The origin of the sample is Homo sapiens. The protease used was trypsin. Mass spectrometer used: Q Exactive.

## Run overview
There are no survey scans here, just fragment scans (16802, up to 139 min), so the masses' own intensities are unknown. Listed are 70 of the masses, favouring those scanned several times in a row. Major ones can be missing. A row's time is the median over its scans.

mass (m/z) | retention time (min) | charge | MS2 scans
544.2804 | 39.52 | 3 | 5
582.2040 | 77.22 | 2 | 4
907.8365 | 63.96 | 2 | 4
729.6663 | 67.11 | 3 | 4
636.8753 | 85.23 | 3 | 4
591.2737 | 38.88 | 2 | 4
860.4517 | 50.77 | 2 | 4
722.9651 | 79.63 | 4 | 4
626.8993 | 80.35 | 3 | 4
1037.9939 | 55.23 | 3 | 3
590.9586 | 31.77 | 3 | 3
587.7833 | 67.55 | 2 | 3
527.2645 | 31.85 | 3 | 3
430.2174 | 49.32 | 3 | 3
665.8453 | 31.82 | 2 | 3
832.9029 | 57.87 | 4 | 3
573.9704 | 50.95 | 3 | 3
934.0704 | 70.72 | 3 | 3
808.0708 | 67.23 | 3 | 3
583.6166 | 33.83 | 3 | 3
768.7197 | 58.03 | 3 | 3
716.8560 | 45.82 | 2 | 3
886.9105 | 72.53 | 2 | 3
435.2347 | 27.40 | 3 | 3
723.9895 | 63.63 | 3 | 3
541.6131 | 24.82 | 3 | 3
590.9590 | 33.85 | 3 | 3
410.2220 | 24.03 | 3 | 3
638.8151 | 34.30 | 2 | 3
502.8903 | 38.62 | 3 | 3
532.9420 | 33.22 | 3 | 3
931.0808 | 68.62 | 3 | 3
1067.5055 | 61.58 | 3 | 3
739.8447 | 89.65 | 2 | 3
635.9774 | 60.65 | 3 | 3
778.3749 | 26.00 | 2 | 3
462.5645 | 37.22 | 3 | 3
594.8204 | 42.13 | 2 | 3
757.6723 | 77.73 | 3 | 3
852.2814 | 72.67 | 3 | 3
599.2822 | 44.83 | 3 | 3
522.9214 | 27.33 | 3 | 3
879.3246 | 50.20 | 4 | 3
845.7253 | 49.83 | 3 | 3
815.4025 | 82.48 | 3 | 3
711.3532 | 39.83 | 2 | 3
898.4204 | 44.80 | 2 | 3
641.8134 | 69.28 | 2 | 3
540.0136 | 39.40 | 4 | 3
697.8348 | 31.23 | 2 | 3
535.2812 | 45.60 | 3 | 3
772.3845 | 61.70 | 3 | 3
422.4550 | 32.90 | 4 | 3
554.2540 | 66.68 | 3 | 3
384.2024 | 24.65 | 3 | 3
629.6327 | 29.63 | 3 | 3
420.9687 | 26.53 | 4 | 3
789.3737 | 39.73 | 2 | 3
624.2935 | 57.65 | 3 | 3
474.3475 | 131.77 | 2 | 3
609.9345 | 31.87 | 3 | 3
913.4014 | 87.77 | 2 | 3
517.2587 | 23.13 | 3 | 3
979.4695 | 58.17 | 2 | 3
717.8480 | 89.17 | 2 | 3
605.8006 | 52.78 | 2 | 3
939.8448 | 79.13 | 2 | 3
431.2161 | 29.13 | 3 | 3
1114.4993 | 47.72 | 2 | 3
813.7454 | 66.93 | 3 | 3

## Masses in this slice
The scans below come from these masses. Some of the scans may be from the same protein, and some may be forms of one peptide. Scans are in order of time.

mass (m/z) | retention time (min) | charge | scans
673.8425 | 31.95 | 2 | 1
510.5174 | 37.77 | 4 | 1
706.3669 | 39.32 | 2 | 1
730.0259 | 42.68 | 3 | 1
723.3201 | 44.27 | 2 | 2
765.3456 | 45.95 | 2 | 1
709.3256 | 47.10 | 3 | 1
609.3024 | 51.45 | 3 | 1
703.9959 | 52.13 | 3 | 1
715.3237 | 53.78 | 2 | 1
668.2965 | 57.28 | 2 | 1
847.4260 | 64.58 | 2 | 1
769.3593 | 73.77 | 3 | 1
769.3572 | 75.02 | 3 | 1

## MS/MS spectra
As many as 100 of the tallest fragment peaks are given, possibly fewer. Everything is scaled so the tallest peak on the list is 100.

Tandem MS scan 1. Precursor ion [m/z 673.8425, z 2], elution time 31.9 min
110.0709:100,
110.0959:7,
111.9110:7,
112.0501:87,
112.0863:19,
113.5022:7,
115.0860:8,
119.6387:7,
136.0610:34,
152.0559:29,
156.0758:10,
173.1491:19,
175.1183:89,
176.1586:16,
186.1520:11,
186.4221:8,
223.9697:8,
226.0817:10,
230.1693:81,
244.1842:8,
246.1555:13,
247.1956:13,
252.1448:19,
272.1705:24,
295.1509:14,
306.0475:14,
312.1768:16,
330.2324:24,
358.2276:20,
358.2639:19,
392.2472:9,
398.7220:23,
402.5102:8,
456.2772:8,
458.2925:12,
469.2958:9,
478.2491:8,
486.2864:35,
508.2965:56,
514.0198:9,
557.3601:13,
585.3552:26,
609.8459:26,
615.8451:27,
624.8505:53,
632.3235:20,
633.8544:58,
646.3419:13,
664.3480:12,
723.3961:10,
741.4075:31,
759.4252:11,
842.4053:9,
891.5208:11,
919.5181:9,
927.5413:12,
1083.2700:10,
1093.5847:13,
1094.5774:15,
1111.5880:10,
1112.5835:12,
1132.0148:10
Candidates, best first:
* (tmt)-QQVSS(ph)PVHR (good, 90%)
* (tmt)-QQVS(ph)SPVHR (speculative, 10%)
The fragments leave the site open.
Annotation (best match): imm. H at 110.0709, y1 at 175.1183, intact tag at 230.1693, y4 at 508.2965, precursor-H3PO4++ at 624.8505, b2 at 486.2864, b5-H3PO4 at 741.4075, b3 at 585.3552, a1 at 330.2324, b1 at 358.2276, imm. R-NH3 at 112.0863, y2 at 312.1768, y2-NH3 at 295.1509, a3 at 557.3601, y6-H3PO4 at 664.3480, a2 at 458.2925

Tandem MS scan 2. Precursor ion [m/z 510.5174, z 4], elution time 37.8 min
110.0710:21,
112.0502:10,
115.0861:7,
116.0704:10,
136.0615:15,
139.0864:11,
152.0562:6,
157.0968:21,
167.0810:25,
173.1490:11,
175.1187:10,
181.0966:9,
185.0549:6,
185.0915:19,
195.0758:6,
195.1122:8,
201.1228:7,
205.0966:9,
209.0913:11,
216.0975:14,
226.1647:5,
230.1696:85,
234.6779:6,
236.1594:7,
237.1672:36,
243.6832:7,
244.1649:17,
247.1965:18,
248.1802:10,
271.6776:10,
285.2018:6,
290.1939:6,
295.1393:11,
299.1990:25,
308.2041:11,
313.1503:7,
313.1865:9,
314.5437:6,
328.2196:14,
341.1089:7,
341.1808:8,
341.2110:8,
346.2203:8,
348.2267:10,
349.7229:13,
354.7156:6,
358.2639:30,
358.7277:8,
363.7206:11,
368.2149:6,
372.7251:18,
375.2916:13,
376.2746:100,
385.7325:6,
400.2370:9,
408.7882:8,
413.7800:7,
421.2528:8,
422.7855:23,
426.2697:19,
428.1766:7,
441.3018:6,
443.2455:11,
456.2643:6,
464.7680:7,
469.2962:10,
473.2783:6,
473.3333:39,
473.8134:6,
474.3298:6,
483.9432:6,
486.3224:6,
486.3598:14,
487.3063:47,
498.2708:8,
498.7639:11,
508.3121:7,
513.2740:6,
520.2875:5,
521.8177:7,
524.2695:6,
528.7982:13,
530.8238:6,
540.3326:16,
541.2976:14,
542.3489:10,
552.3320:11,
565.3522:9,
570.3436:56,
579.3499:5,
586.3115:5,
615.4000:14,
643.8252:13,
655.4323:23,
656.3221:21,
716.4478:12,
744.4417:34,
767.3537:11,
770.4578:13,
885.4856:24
Candidates, best first:
* (tmt)-LQALDDMVS(ph)ADIGILR (speculative, 35%)
Annotation: intact tag at 230.1696, b6 at 885.4856, b4 at 655.4323, y12-H3PO4++ at 643.8252, b5 at 770.4578, y10-H3PO4++ at 528.7982, y1 at 175.1187, b3 at 542.3489, y11-H3PO4++ at 586.3115

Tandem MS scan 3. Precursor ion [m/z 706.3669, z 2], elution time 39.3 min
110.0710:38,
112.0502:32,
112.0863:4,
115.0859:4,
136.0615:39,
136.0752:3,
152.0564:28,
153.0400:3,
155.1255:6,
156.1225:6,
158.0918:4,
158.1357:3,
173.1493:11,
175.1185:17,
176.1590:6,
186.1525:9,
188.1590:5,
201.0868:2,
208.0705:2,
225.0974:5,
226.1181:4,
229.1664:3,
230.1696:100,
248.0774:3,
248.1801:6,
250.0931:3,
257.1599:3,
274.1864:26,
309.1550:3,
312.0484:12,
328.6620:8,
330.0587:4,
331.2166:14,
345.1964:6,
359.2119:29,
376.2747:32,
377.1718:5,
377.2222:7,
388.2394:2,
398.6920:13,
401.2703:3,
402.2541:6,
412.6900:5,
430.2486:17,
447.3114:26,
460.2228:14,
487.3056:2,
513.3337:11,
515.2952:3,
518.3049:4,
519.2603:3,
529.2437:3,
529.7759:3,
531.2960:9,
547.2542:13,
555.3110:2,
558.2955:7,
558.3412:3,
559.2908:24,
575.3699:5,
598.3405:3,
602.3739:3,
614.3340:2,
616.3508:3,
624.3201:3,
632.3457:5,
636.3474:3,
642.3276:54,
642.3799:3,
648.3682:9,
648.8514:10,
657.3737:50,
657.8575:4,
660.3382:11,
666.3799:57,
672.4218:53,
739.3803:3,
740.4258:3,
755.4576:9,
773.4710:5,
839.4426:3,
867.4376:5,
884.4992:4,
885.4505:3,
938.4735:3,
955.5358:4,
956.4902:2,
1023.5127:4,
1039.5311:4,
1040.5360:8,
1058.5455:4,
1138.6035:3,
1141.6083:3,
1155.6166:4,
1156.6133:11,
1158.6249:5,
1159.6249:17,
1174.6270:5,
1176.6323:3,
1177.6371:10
Candidates, best first:
* (tmt)-EAET(ph)PQAK(tmt) (firm, 99%)
Annotation: intact tag at 230.1696, b4-H3PO4 at 642.3276, y4 at 672.4218, precursor-H3PO4++ at 657.3737, y1 at 376.2747, b1 at 359.2119, y2 at 447.3114, b3 at 559.2908, b2 at 430.2486, a1 at 331.2166, y5-H3PO4 at 755.4576, a3 at 531.2960, a2 at 402.2541, b6-H3PO4 at 867.4376, y3 at 575.3699, y6-H3PO4 at 884.4992, y7-H3PO4 at 955.5358, b5-H3PO4 at 739.3803, y3-NH3 at 558.3412, b7-H3PO4 at 938.4735

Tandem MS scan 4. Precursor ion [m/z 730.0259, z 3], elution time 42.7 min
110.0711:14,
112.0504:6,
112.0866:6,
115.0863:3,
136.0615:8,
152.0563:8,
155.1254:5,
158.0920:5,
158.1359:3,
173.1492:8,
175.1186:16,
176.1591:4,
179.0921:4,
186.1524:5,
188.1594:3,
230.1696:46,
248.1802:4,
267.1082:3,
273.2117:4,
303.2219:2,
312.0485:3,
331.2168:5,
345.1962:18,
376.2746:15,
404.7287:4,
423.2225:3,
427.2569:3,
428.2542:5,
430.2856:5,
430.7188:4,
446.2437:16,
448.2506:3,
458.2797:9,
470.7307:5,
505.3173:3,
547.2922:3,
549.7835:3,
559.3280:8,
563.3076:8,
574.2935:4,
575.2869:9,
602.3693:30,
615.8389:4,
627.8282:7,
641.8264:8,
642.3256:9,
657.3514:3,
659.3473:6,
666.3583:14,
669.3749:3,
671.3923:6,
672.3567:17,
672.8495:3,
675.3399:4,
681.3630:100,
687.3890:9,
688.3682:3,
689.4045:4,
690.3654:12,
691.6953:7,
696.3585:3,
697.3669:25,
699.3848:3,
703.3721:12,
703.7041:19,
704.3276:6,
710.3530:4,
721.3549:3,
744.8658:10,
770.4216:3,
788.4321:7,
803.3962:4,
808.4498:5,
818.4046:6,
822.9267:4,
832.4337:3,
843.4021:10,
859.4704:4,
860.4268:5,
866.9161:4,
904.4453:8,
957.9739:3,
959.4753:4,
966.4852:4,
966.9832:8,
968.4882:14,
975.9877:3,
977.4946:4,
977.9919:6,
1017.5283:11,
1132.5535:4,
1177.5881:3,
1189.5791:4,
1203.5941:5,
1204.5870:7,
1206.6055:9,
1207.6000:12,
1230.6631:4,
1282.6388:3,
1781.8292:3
Candidates, best first:
* (tmt)-TDEERPPVEHS(ph)PEK(tmt) (firm, 99%)
Annotation: intact tag at 230.1696, y3 at 602.3693, precursor-H3PO4+++ at 697.3669, b2 at 446.2437, y1 at 376.2746, imm. H at 110.0711, b11-H3PO4++ at 744.8658, b5-NH3 at 843.4021, b3 at 575.2869, b9++ 13C at 642.3256, b9++ at 641.8264, y4-H3PO4 at 671.3923, imm. R-NH3 at 112.0866, b4 at 704.3276, b6-NH3++ at 470.7307, b5 at 860.4268, y5-H3PO4 at 808.4498, b1 at 331.2168, b5++ at 430.7188, y9-H3PO4++ at 615.8389, y12-H3PO4++ at 822.9267, y9-H3PO4 at 1230.6631, b10++ at 710.3530, y5-H3PO4++ at 404.7287, y2 at 505.3173, int(PPVE) at 423.2225, b9 at 1282.6388, a3 at 547.2922, a5 at 832.4337, a1 at 303.2219

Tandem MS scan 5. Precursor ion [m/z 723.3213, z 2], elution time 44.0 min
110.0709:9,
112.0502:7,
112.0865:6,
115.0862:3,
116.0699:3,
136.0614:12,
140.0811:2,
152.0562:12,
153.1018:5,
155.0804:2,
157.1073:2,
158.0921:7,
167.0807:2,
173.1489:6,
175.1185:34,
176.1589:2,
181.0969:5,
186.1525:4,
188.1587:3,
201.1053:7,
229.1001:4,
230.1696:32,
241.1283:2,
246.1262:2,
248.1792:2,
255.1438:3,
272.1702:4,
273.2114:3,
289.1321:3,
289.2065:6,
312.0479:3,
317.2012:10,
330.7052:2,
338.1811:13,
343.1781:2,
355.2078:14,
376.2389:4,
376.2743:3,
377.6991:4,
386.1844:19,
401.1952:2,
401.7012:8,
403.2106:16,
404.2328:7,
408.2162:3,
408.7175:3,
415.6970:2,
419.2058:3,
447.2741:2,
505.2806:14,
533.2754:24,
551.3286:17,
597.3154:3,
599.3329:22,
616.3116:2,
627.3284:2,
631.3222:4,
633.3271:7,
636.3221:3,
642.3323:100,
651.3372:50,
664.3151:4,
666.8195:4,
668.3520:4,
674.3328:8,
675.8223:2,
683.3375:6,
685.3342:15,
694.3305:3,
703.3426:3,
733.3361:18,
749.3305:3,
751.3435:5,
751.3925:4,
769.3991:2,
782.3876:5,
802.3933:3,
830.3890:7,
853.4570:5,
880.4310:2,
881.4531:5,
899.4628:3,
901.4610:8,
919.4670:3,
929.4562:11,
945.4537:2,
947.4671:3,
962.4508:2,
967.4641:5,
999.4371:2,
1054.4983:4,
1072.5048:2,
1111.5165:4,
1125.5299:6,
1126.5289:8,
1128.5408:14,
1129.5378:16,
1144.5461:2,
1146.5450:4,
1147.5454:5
Candidates, best first:
* (tmt)-SSEM(ox)S(ph)PVPMR (good, 90%)
* (tmt)-SSEMS(ph)PVPM(ox)R (speculative, 5%)
The fragments leave the site open.
Annotation (best match): y1 at 175.1185, intact tag at 230.1696, b3 at 533.2754, y5 at 599.3329, y3-NH3 at 386.1844, y3 at 403.2106, a3 at 505.2806, b1 at 317.2012, precursor-H3PO4++ at 674.3328, b2 at 404.2328, y1-NH3 at 158.0921, imm. R-NH3 at 112.0865, a1 at 289.2065, a2 at 376.2389, y6-H3PO4 at 668.3520, y2-NH3 at 289.1321, b5-H3PO4 at 749.3305, b4-CH4SO at 616.3116, b7-H3PO4 at 945.4537, y1-H2O at 157.1073

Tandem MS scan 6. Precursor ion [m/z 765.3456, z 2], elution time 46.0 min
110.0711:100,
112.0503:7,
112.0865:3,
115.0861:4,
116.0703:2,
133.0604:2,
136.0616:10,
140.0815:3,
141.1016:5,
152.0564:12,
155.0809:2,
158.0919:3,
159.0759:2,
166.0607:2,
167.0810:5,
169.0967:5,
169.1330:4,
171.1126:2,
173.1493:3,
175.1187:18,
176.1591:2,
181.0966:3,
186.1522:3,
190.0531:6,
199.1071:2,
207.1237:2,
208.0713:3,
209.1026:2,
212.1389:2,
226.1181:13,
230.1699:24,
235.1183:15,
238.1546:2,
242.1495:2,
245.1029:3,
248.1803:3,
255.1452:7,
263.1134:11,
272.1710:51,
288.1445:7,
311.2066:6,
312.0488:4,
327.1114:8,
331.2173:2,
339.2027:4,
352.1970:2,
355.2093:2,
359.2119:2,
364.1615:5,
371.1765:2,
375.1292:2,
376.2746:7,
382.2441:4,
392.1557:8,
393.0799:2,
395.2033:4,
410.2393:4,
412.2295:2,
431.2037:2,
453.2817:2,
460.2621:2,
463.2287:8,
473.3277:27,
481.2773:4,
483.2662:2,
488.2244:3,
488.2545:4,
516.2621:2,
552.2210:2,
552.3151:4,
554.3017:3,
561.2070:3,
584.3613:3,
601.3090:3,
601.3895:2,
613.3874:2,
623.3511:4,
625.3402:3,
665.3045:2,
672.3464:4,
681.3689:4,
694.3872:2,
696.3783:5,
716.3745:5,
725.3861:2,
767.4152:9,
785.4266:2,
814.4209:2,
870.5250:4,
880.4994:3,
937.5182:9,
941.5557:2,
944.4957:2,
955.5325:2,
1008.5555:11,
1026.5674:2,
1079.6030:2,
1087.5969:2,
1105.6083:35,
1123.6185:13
Candidates, best first:
* (ac)-M(ox)HPAGLAAAAAGT(ph)PR (good, 90%)
Annotation: imm. H at 110.0711, y2 at 272.1710, y13-H3PO4 at 1105.6083, y1 at 175.1187, int(HP) at 235.1183, int(PAG) at 226.1181, y12-H3PO4 at 1008.5555, b2-CH4SO at 263.1134, y11-H3PO4 at 937.5182, y9-H3PO4 at 767.4152, b2 at 327.1114, y2-NH3 at 255.1452, b1 at 190.0531, int(PA) at 169.0967, y8-H3PO4 at 696.3783, int(PA-CO) at 141.1016, int(PAGLAA) at 481.2773, b7-CH4SO at 672.3464, int(PAGL) at 339.2027, int(PAGLA) at 410.2393, b5-CH4SO at 488.2244, y1-NH3 at 158.0919, y10-H3PO4 at 880.4994, b6-CH4SO at 601.3090, y7-H3PO4 at 625.3402, imm. R-NH3 at 112.0865, y6-H3PO4 at 554.3017, int(AGL) at 242.1495, int(HP-CO) at 207.1237, y4-H3PO4 at 412.2295, int(GL) at 171.1126, b5 at 552.2210, y3-H3PO4 at 355.2093, b4-CH4SO at 431.2037, b6 at 665.3045, b9-CH4SO at 814.4209, y5-H3PO4 at 483.2662

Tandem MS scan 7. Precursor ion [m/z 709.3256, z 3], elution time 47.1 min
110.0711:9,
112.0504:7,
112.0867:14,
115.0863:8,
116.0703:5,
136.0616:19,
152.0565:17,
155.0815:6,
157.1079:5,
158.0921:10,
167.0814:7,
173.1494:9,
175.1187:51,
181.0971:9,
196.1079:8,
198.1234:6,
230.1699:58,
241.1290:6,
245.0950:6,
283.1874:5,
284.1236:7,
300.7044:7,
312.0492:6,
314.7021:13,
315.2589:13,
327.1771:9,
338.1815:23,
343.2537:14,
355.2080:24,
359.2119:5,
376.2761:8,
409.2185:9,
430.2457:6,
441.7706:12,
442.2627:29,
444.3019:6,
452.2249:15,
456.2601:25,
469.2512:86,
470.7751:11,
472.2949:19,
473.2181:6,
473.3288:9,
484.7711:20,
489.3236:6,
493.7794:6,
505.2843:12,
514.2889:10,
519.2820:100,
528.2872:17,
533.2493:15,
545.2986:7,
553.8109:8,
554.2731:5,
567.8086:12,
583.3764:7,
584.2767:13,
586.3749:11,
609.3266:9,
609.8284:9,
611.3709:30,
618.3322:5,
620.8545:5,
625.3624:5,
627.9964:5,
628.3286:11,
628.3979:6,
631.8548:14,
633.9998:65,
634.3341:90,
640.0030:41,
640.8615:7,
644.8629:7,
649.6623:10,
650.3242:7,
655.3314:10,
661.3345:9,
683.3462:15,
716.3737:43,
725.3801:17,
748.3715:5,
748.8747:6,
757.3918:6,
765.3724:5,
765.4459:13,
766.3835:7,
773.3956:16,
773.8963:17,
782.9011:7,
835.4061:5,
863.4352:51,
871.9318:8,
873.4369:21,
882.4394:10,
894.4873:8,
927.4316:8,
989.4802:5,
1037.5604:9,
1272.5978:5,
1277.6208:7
Candidates, best first:
* (tmt)-IERPGEGS(ph)PM(ox)VDNPM(ox)R (firm, 99%)
Annotation: b8-H3PO4++ at 519.2820, y4-CH4SO at 469.2512, intact tag at 230.1699, y1 at 175.1187, b3-NH3 at 611.3709, b6++ at 456.2601, y3-CH4SO at 355.2080, b7++ at 484.7711, b2 at 472.2949, y6-CH4SO at 683.3462, y4 at 533.2493, b1 at 343.2537, imm. R-NH3 at 112.0867, b5-NH3 at 765.4459, b3++ at 314.7021, a1 at 315.2589, y5-CH4SO at 584.2767, b9-H3PO4++ at 567.8086, y1-NH3 at 158.0921, b8-H3PO4 at 1037.5604, b15-H3PO4++ at 927.4316, b6-NH3 at 894.4873, int(PGE) at 284.1236, b12-H3PO4++ 13C at 748.8747, a2 at 444.3019, b3 at 628.3979, y1-H2O at 157.1079, b12-H3PO4++ at 748.3715

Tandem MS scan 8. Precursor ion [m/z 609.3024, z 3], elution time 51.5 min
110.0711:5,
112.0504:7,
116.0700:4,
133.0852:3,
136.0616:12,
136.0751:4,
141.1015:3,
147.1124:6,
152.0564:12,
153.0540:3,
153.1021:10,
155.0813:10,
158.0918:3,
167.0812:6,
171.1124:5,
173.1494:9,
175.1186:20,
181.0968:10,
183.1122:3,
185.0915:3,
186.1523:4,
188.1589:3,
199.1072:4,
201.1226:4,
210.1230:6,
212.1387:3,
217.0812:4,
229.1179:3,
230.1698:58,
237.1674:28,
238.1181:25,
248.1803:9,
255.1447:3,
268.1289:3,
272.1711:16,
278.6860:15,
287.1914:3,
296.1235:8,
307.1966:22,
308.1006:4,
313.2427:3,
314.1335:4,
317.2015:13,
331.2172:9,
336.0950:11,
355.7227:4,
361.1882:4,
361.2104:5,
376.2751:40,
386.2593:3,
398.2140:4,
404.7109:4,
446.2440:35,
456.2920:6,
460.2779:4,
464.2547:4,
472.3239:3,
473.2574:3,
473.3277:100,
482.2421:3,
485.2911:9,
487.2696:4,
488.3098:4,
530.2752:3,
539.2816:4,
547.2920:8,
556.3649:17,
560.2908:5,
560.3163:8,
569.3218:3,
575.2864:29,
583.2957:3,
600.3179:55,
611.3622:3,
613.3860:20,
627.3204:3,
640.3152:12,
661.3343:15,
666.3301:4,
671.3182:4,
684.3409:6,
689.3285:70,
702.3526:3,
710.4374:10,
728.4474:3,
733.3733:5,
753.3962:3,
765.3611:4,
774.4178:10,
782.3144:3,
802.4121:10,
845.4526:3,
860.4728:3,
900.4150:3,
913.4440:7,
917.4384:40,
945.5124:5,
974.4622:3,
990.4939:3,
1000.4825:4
Candidates, best first:
* (tmt)-TDENIDTPGT(ph)PK(tmt) (firm, 99%)
Annotation: y2 at 473.3277, b4 at 689.3285, intact tag at 230.1698, y1 at 376.2751, b6 at 917.4384, b2 at 446.2440, b3 at 575.2864, y2++ at 237.1674, y4-H3PO4++ at 307.1966, y4-H3PO4 at 613.3860, y3-H3PO4 at 556.3649, a4 at 661.3343, y3-H3PO4++ at 278.6860, int(PGT(ph)) at 336.0950, int(TP-H2O) at 181.0968, a5 at 774.4178, b5 at 802.4121, y5-H3PO4 at 710.4374, int(PG) at 155.0813, b1 at 331.2172, a3 at 547.2920, int(DTP-H2O) at 296.1235, int(TP-CO) at 171.1124, y8-H2O++ at 560.2908, y5-H3PO4++ at 355.7227, int(DTP) at 314.1335, b7-H2O at 1000.4825, b4-H2O at 671.3182, int(DT) at 217.0812, int(ID-CO) at 201.1226, y5++ at 404.7109, int(TP) at 199.1072, b6-NH3 at 900.4150, int(ID) at 229.1179

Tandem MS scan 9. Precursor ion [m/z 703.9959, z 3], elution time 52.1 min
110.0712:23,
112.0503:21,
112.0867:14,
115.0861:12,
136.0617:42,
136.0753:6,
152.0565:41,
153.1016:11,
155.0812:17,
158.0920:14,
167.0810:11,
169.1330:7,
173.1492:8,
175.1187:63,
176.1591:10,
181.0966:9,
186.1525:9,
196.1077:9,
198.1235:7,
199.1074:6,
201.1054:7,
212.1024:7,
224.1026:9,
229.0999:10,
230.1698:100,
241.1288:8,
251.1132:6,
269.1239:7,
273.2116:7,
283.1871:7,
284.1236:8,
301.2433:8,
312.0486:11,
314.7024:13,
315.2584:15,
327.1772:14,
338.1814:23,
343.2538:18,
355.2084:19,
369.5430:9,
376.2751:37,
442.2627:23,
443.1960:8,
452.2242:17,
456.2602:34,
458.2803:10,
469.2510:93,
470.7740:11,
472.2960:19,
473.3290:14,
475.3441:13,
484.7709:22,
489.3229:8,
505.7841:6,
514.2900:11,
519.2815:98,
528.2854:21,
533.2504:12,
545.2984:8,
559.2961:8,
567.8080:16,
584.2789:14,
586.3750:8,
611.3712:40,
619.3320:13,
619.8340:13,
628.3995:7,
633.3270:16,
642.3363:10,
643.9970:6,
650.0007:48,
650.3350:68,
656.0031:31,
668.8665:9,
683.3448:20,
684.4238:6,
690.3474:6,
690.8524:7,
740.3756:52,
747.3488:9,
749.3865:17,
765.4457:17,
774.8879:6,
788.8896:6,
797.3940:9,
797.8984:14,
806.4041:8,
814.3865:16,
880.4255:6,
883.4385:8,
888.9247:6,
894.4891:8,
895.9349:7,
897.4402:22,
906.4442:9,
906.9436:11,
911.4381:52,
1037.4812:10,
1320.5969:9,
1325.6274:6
Against scan 7, the neutral mass is about 15.99 Da lighter. The peaks in common include scan 7's b1, b2, b3, b3++, b6++, b7++, y1 and y4.
Candidates, best first:
* (tmt)-IERPGEGS(ph)PMVDNPM(ox)R (firm, 99%)
Annotation: intact tag at 230.1698, b8-H3PO4++ at 519.2815, y4-CH4SO at 469.2510, y1 at 175.1187, b12-H3PO4++ at 740.3756, y8-CH4SO at 911.4381, b3-NH3 at 611.3712, b6++ at 456.2602, b7++ at 484.7709, y6-CH4SO at 683.3448, b2 at 472.2960, y3-CH4SO at 355.2084, b1 at 343.2538, b5-NH3 at 765.4457, y7-CH4SO at 814.3865, b9-H3PO4++ at 567.8080, b10-H3PO4++ at 633.3270, a1 at 315.2584, b13-H3PO4++ 13C at 797.8984, y1-NH3 at 158.0920, imm. R-NH3 at 112.0867, y5-CH4SO at 584.2789, b3++ at 314.7024, y4 at 533.2504, y6 at 747.3488, b13-H3PO4++ at 797.3940, int(PMVD) at 443.1960, b6-NH3 at 894.4891, int(PGE) at 284.1236, b3 at 628.3995

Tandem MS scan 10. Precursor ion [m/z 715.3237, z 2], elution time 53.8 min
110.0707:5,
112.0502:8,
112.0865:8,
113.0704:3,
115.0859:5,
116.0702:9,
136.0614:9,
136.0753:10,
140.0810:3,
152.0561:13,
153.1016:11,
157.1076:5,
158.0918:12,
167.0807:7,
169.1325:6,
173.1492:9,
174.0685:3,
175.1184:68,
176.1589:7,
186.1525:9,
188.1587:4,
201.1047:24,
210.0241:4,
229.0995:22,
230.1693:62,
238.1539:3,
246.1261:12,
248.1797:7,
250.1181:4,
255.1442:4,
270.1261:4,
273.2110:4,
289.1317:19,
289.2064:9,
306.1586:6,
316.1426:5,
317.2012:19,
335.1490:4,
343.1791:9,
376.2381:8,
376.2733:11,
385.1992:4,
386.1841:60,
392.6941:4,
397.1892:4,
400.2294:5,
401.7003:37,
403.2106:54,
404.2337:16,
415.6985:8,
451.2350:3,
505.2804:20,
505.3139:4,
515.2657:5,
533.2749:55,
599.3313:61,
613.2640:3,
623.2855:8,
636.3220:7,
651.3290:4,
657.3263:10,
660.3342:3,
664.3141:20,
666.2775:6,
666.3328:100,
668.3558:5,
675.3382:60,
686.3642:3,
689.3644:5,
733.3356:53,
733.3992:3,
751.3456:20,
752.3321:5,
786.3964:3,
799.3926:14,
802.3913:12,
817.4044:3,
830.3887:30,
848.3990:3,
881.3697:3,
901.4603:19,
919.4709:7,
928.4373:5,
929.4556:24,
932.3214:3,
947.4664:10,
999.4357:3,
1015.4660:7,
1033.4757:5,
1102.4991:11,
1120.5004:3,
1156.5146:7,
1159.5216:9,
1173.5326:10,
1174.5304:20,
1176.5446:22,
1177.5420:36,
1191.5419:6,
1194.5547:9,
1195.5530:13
Against scan 5, the neutral mass is about 16.00 Da lighter. The peaks in common include that scan's b1, b2, b3, y1, y3 and y5.
Candidates, best first:
* (tmt)-SSEMS(ph)PVPMR (firm, 99%)
Annotation: precursor-H3PO4++ at 666.3328, y1 at 175.1184, intact tag at 230.1693, y5 at 599.3313, y3-NH3 at 386.1841, b3 at 533.2749, y3 at 403.2106, b5-H3PO4 at 733.3356, b6-H3PO4 at 830.3887, b7-H3PO4 at 929.4556, int(PM-CO) at 201.1047, int(PM) at 229.0995, a3 at 505.2804, b4 at 664.3141, y2-NH3 at 289.1317, b1 at 317.2012, b2 at 404.2337, y7-H3PO4 at 799.3926, y1-NH3 at 158.0918, a1 at 289.2064, imm. R-NH3 at 112.0865, a2 at 376.2381, y9-H3PO4 at 1015.4660, a4 at 636.3220, y2 at 306.1586, y8-H3PO4 at 928.4373, y6-H3PO4 at 668.3558, y1-H2O at 157.1076, b3-H2O at 515.2657, y3-H2O at 385.1992

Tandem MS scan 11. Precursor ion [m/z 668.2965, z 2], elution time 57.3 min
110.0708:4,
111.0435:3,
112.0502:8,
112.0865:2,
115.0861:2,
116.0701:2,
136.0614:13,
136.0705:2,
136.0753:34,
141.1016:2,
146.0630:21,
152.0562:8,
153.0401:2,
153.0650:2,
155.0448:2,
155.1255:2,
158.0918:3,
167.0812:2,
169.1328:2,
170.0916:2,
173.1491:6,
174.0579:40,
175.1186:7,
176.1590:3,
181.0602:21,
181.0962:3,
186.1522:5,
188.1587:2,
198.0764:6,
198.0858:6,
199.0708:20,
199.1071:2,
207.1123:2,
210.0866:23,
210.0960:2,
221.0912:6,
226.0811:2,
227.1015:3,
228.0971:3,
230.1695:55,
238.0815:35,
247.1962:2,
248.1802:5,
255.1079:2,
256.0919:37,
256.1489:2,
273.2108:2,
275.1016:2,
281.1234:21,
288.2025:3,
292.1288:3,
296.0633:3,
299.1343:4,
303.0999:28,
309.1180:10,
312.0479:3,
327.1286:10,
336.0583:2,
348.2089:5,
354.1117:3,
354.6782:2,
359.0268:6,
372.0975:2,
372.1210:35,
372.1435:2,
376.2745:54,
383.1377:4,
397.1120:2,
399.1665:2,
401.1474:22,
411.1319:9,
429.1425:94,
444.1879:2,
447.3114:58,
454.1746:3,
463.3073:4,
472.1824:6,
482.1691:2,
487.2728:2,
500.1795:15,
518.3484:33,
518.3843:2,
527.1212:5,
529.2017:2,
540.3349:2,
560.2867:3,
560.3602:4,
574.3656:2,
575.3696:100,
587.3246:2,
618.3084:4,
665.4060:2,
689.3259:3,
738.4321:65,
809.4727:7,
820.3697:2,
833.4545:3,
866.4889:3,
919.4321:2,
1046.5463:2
Candidates, best first:
* (ac)-MES(ph)GAYGAAK(tmt) (firm, 99%)
Annotation: y4 at 575.3696, b4-H3PO4 at 429.1425, y5 at 738.4321, y2 at 447.3114, intact tag at 230.1695, y1 at 376.2745, b1 at 174.0579, b3-H3PO4 at 372.1210, imm. Y at 136.0753, y3 at 518.3484, b2 at 303.0999, a1 at 146.0630, b5-H3PO4 at 500.1795, y6 at 809.4727, int(YG) at 221.0912, b4 at 527.1212, int(GAY) at 292.1288, int(S(ph)GA) at 296.0633, y7 at 866.4889, a2 at 275.1016

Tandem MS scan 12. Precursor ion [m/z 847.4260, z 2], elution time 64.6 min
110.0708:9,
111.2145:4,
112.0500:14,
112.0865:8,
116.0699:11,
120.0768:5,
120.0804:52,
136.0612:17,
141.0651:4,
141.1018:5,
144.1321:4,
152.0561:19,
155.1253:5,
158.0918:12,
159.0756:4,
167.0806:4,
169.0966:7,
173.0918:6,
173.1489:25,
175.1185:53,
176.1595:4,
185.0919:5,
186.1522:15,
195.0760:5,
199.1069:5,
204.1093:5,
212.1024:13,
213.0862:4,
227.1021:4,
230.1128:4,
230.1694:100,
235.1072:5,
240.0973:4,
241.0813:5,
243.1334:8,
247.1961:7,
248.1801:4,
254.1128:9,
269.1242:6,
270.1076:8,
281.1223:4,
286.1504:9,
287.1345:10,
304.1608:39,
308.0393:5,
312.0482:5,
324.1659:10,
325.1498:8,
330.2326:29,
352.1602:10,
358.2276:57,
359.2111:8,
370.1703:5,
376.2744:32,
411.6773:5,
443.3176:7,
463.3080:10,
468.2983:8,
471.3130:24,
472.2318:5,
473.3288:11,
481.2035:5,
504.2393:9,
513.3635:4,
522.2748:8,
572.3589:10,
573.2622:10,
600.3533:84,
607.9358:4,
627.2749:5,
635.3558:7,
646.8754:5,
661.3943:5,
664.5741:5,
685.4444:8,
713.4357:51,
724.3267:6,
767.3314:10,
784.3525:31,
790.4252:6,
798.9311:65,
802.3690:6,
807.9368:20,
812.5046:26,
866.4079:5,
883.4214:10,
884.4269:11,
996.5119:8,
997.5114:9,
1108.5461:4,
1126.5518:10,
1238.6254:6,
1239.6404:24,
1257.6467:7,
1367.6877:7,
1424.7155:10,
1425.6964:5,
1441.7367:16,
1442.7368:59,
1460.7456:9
Candidates, best first:
* (tmt)-QLEIVPNS(ph)AEER (firm, 99%)
Annotation: intact tag at 230.1694, b3 at 600.3533, b1 at 358.2276, y1 at 175.1185, b4 at 713.4357, y2 at 304.1608, y7-H3PO4 at 784.3525, a1 at 330.2326, b5 at 812.5046, b2 at 471.3130, y1-NH3 at 158.0918, y8-H3PO4 13C at 884.4269, y8-H3PO4 at 883.4214, a3 at 572.3589, y5-H3PO4 at 573.2622, y2-NH3 at 287.1345, y9-H3PO4 13C at 997.5114, y2-H2O at 286.1504, y4 at 504.2393, y9-H3PO4 at 996.5119, a4 at 685.4444, imm. R-NH3 at 112.0865, a2 at 443.3176, y11-H3PO4 at 1238.6254

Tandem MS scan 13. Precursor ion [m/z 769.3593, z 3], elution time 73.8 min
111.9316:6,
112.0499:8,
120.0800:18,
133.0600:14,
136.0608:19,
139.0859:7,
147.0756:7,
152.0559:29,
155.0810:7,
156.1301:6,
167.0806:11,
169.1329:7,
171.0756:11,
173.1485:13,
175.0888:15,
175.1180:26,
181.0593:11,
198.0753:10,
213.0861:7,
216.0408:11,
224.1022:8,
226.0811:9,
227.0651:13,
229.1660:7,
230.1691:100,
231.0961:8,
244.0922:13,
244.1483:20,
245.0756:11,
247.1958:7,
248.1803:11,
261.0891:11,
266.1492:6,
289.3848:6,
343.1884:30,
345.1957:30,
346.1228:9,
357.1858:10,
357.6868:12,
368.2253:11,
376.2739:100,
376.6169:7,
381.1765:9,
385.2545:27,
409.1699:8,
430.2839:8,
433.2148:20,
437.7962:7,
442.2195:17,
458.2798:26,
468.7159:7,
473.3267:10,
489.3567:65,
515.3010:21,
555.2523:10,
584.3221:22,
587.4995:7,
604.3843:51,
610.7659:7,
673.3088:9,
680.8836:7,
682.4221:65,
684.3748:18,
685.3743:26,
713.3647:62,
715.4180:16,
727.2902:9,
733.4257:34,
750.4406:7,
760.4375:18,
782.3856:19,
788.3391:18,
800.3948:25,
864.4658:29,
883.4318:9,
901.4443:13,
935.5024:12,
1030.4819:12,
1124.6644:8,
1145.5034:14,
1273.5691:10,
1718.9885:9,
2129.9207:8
Candidates, best first:
* (tmt)-DIGS(ph)ESTEDQAMEDIK(tmt) (good, 85%)
Annotation: y1 at 376.2739, intact tag at 230.1691, y2 at 489.3567, b5-H3PO4 at 713.3647, y3 at 604.3843, y4 at 733.4257, b1 at 345.1957, y5 at 864.4658, b2 at 458.2798, b6-H3PO4 at 800.3948, b4-H3PO4 at 584.3221, b3 at 515.3010, y4-H2O at 715.4180, b9-H3PO4 at 1145.5034, b7-H3PO4 at 901.4443, y6 at 935.5024, b8-H3PO4 at 1030.4819, b10-H3PO4 at 1273.5691, int(TED) at 346.1228, a2 at 430.2839

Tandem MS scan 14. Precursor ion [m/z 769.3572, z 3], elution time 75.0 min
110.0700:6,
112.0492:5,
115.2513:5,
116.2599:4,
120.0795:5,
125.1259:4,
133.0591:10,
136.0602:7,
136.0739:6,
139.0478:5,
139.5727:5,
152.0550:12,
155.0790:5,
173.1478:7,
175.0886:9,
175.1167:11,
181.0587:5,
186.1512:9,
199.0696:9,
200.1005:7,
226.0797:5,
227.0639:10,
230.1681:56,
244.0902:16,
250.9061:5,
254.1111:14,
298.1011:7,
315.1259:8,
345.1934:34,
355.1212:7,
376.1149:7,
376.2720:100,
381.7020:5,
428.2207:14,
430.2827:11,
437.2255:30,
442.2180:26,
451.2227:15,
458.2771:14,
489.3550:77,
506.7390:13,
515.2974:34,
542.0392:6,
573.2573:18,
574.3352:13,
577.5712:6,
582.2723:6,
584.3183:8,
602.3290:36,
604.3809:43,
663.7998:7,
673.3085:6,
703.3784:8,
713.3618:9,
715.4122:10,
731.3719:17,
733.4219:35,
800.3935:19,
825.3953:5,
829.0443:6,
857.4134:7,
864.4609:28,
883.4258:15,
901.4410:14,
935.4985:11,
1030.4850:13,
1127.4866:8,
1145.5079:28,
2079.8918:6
Same precursor as scan 13. A modification may sit on another residue here, which would move the fragments between the two sites. Recurring here: scan 13's b2, b3, y1, y2, y3, y4, y5 and y6.
Candidates, best first:
* (tmt)-DIGSES(ph)TEDQAMEDIK(tmt) (fair, 75%)
* (tmt)-DIGSEST(ph)EDQAMEDIK(tmt) (speculative, 25%)
The fragments leave the site open.
Annotation (best match): y1 at 376.2720, y2 at 489.3550, intact tag at 230.1681, y3 at 604.3809, b4 at 602.3290, y4 at 733.4219, b1 at 345.1934, b3 at 515.2974, b9-H3PO4 at 1145.5079, y5 at 864.4609, b6-H3PO4 at 800.3935, b5 at 731.3719, int(DQ) at 244.0902, b7-H3PO4 at 901.4410, b2 at 458.2771, b8-H3PO4 at 1030.4850, a4 at 574.3352, y6 at 935.4985, a2 at 430.2827, y4-H2O at 715.4122, b5-H2O at 713.3618, int(DQA) at 315.1259, a5 at 703.3784, b4-H2O at 584.3183, int(MED) at 376.1149, int(QA) at 200.1005

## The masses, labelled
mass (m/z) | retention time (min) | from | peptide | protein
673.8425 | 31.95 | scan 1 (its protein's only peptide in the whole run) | (tmt)-QQVSS(ph)PVHR (site uncertain) | ZKSCAN2 (rests on one peptide)
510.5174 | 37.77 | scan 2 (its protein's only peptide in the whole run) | (tmt)-LQALDDMVS(ph)ADIGILR (only a guess) | GORAB, if the peptide is right (rests on one peptide)
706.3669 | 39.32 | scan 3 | (tmt)-EAET(ph)PQAK(tmt) | NOLC1
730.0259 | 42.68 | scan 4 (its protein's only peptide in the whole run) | (tmt)-TDEERPPVEHS(ph)PEK(tmt) | TCEAL1 (rests on one peptide)
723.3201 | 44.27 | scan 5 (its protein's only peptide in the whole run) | (tmt)-SSEM(ox)S(ph)PVPMR (site uncertain) | RAPGEF6 (rests on one peptide)
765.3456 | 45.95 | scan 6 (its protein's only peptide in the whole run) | (ac)-M(ox)HPAGLAAAAAGT(ph)PR | YIF1B (rests on one peptide)
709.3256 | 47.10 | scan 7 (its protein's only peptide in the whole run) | (tmt)-IERPGEGS(ph)PM(ox)VDNPM(ox)R | UHRF1 (rests on one peptide)
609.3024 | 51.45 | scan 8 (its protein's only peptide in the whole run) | (tmt)-TDENIDTPGT(ph)PK(tmt) | AFTPH (rests on one peptide)
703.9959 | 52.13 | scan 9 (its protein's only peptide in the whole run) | (tmt)-IERPGEGS(ph)PMVDNPM(ox)R | UHRF1 (rests on one peptide)
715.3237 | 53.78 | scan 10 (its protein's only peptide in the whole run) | (tmt)-SSEMS(ph)PVPMR | RAPGEF6 (rests on one peptide)
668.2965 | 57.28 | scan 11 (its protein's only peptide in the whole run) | (ac)-MES(ph)GAYGAAK(tmt) | SYNGR2 (rests on one peptide)
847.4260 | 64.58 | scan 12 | (tmt)-QLEIVPNS(ph)AEER | CSN1S1 of Bos taurus, a contaminant
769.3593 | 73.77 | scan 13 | (tmt)-DIGS(ph)ESTEDQAMEDIK(tmt) | CSN1S1 of Bos taurus, a contaminant
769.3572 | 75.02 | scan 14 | (tmt)-DIGSES(ph)TEDQAMEDIK(tmt) (site uncertain) | CSN1S1 of Bos taurus, a contaminant

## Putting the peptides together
- Scans 12, 13 and 14: 2 peptides of Alpha-S1-casein (CSN1S1, P02662, Bos taurus), a common contaminant. These scans cover residues 58-73 and 123-134 of its 214 residues.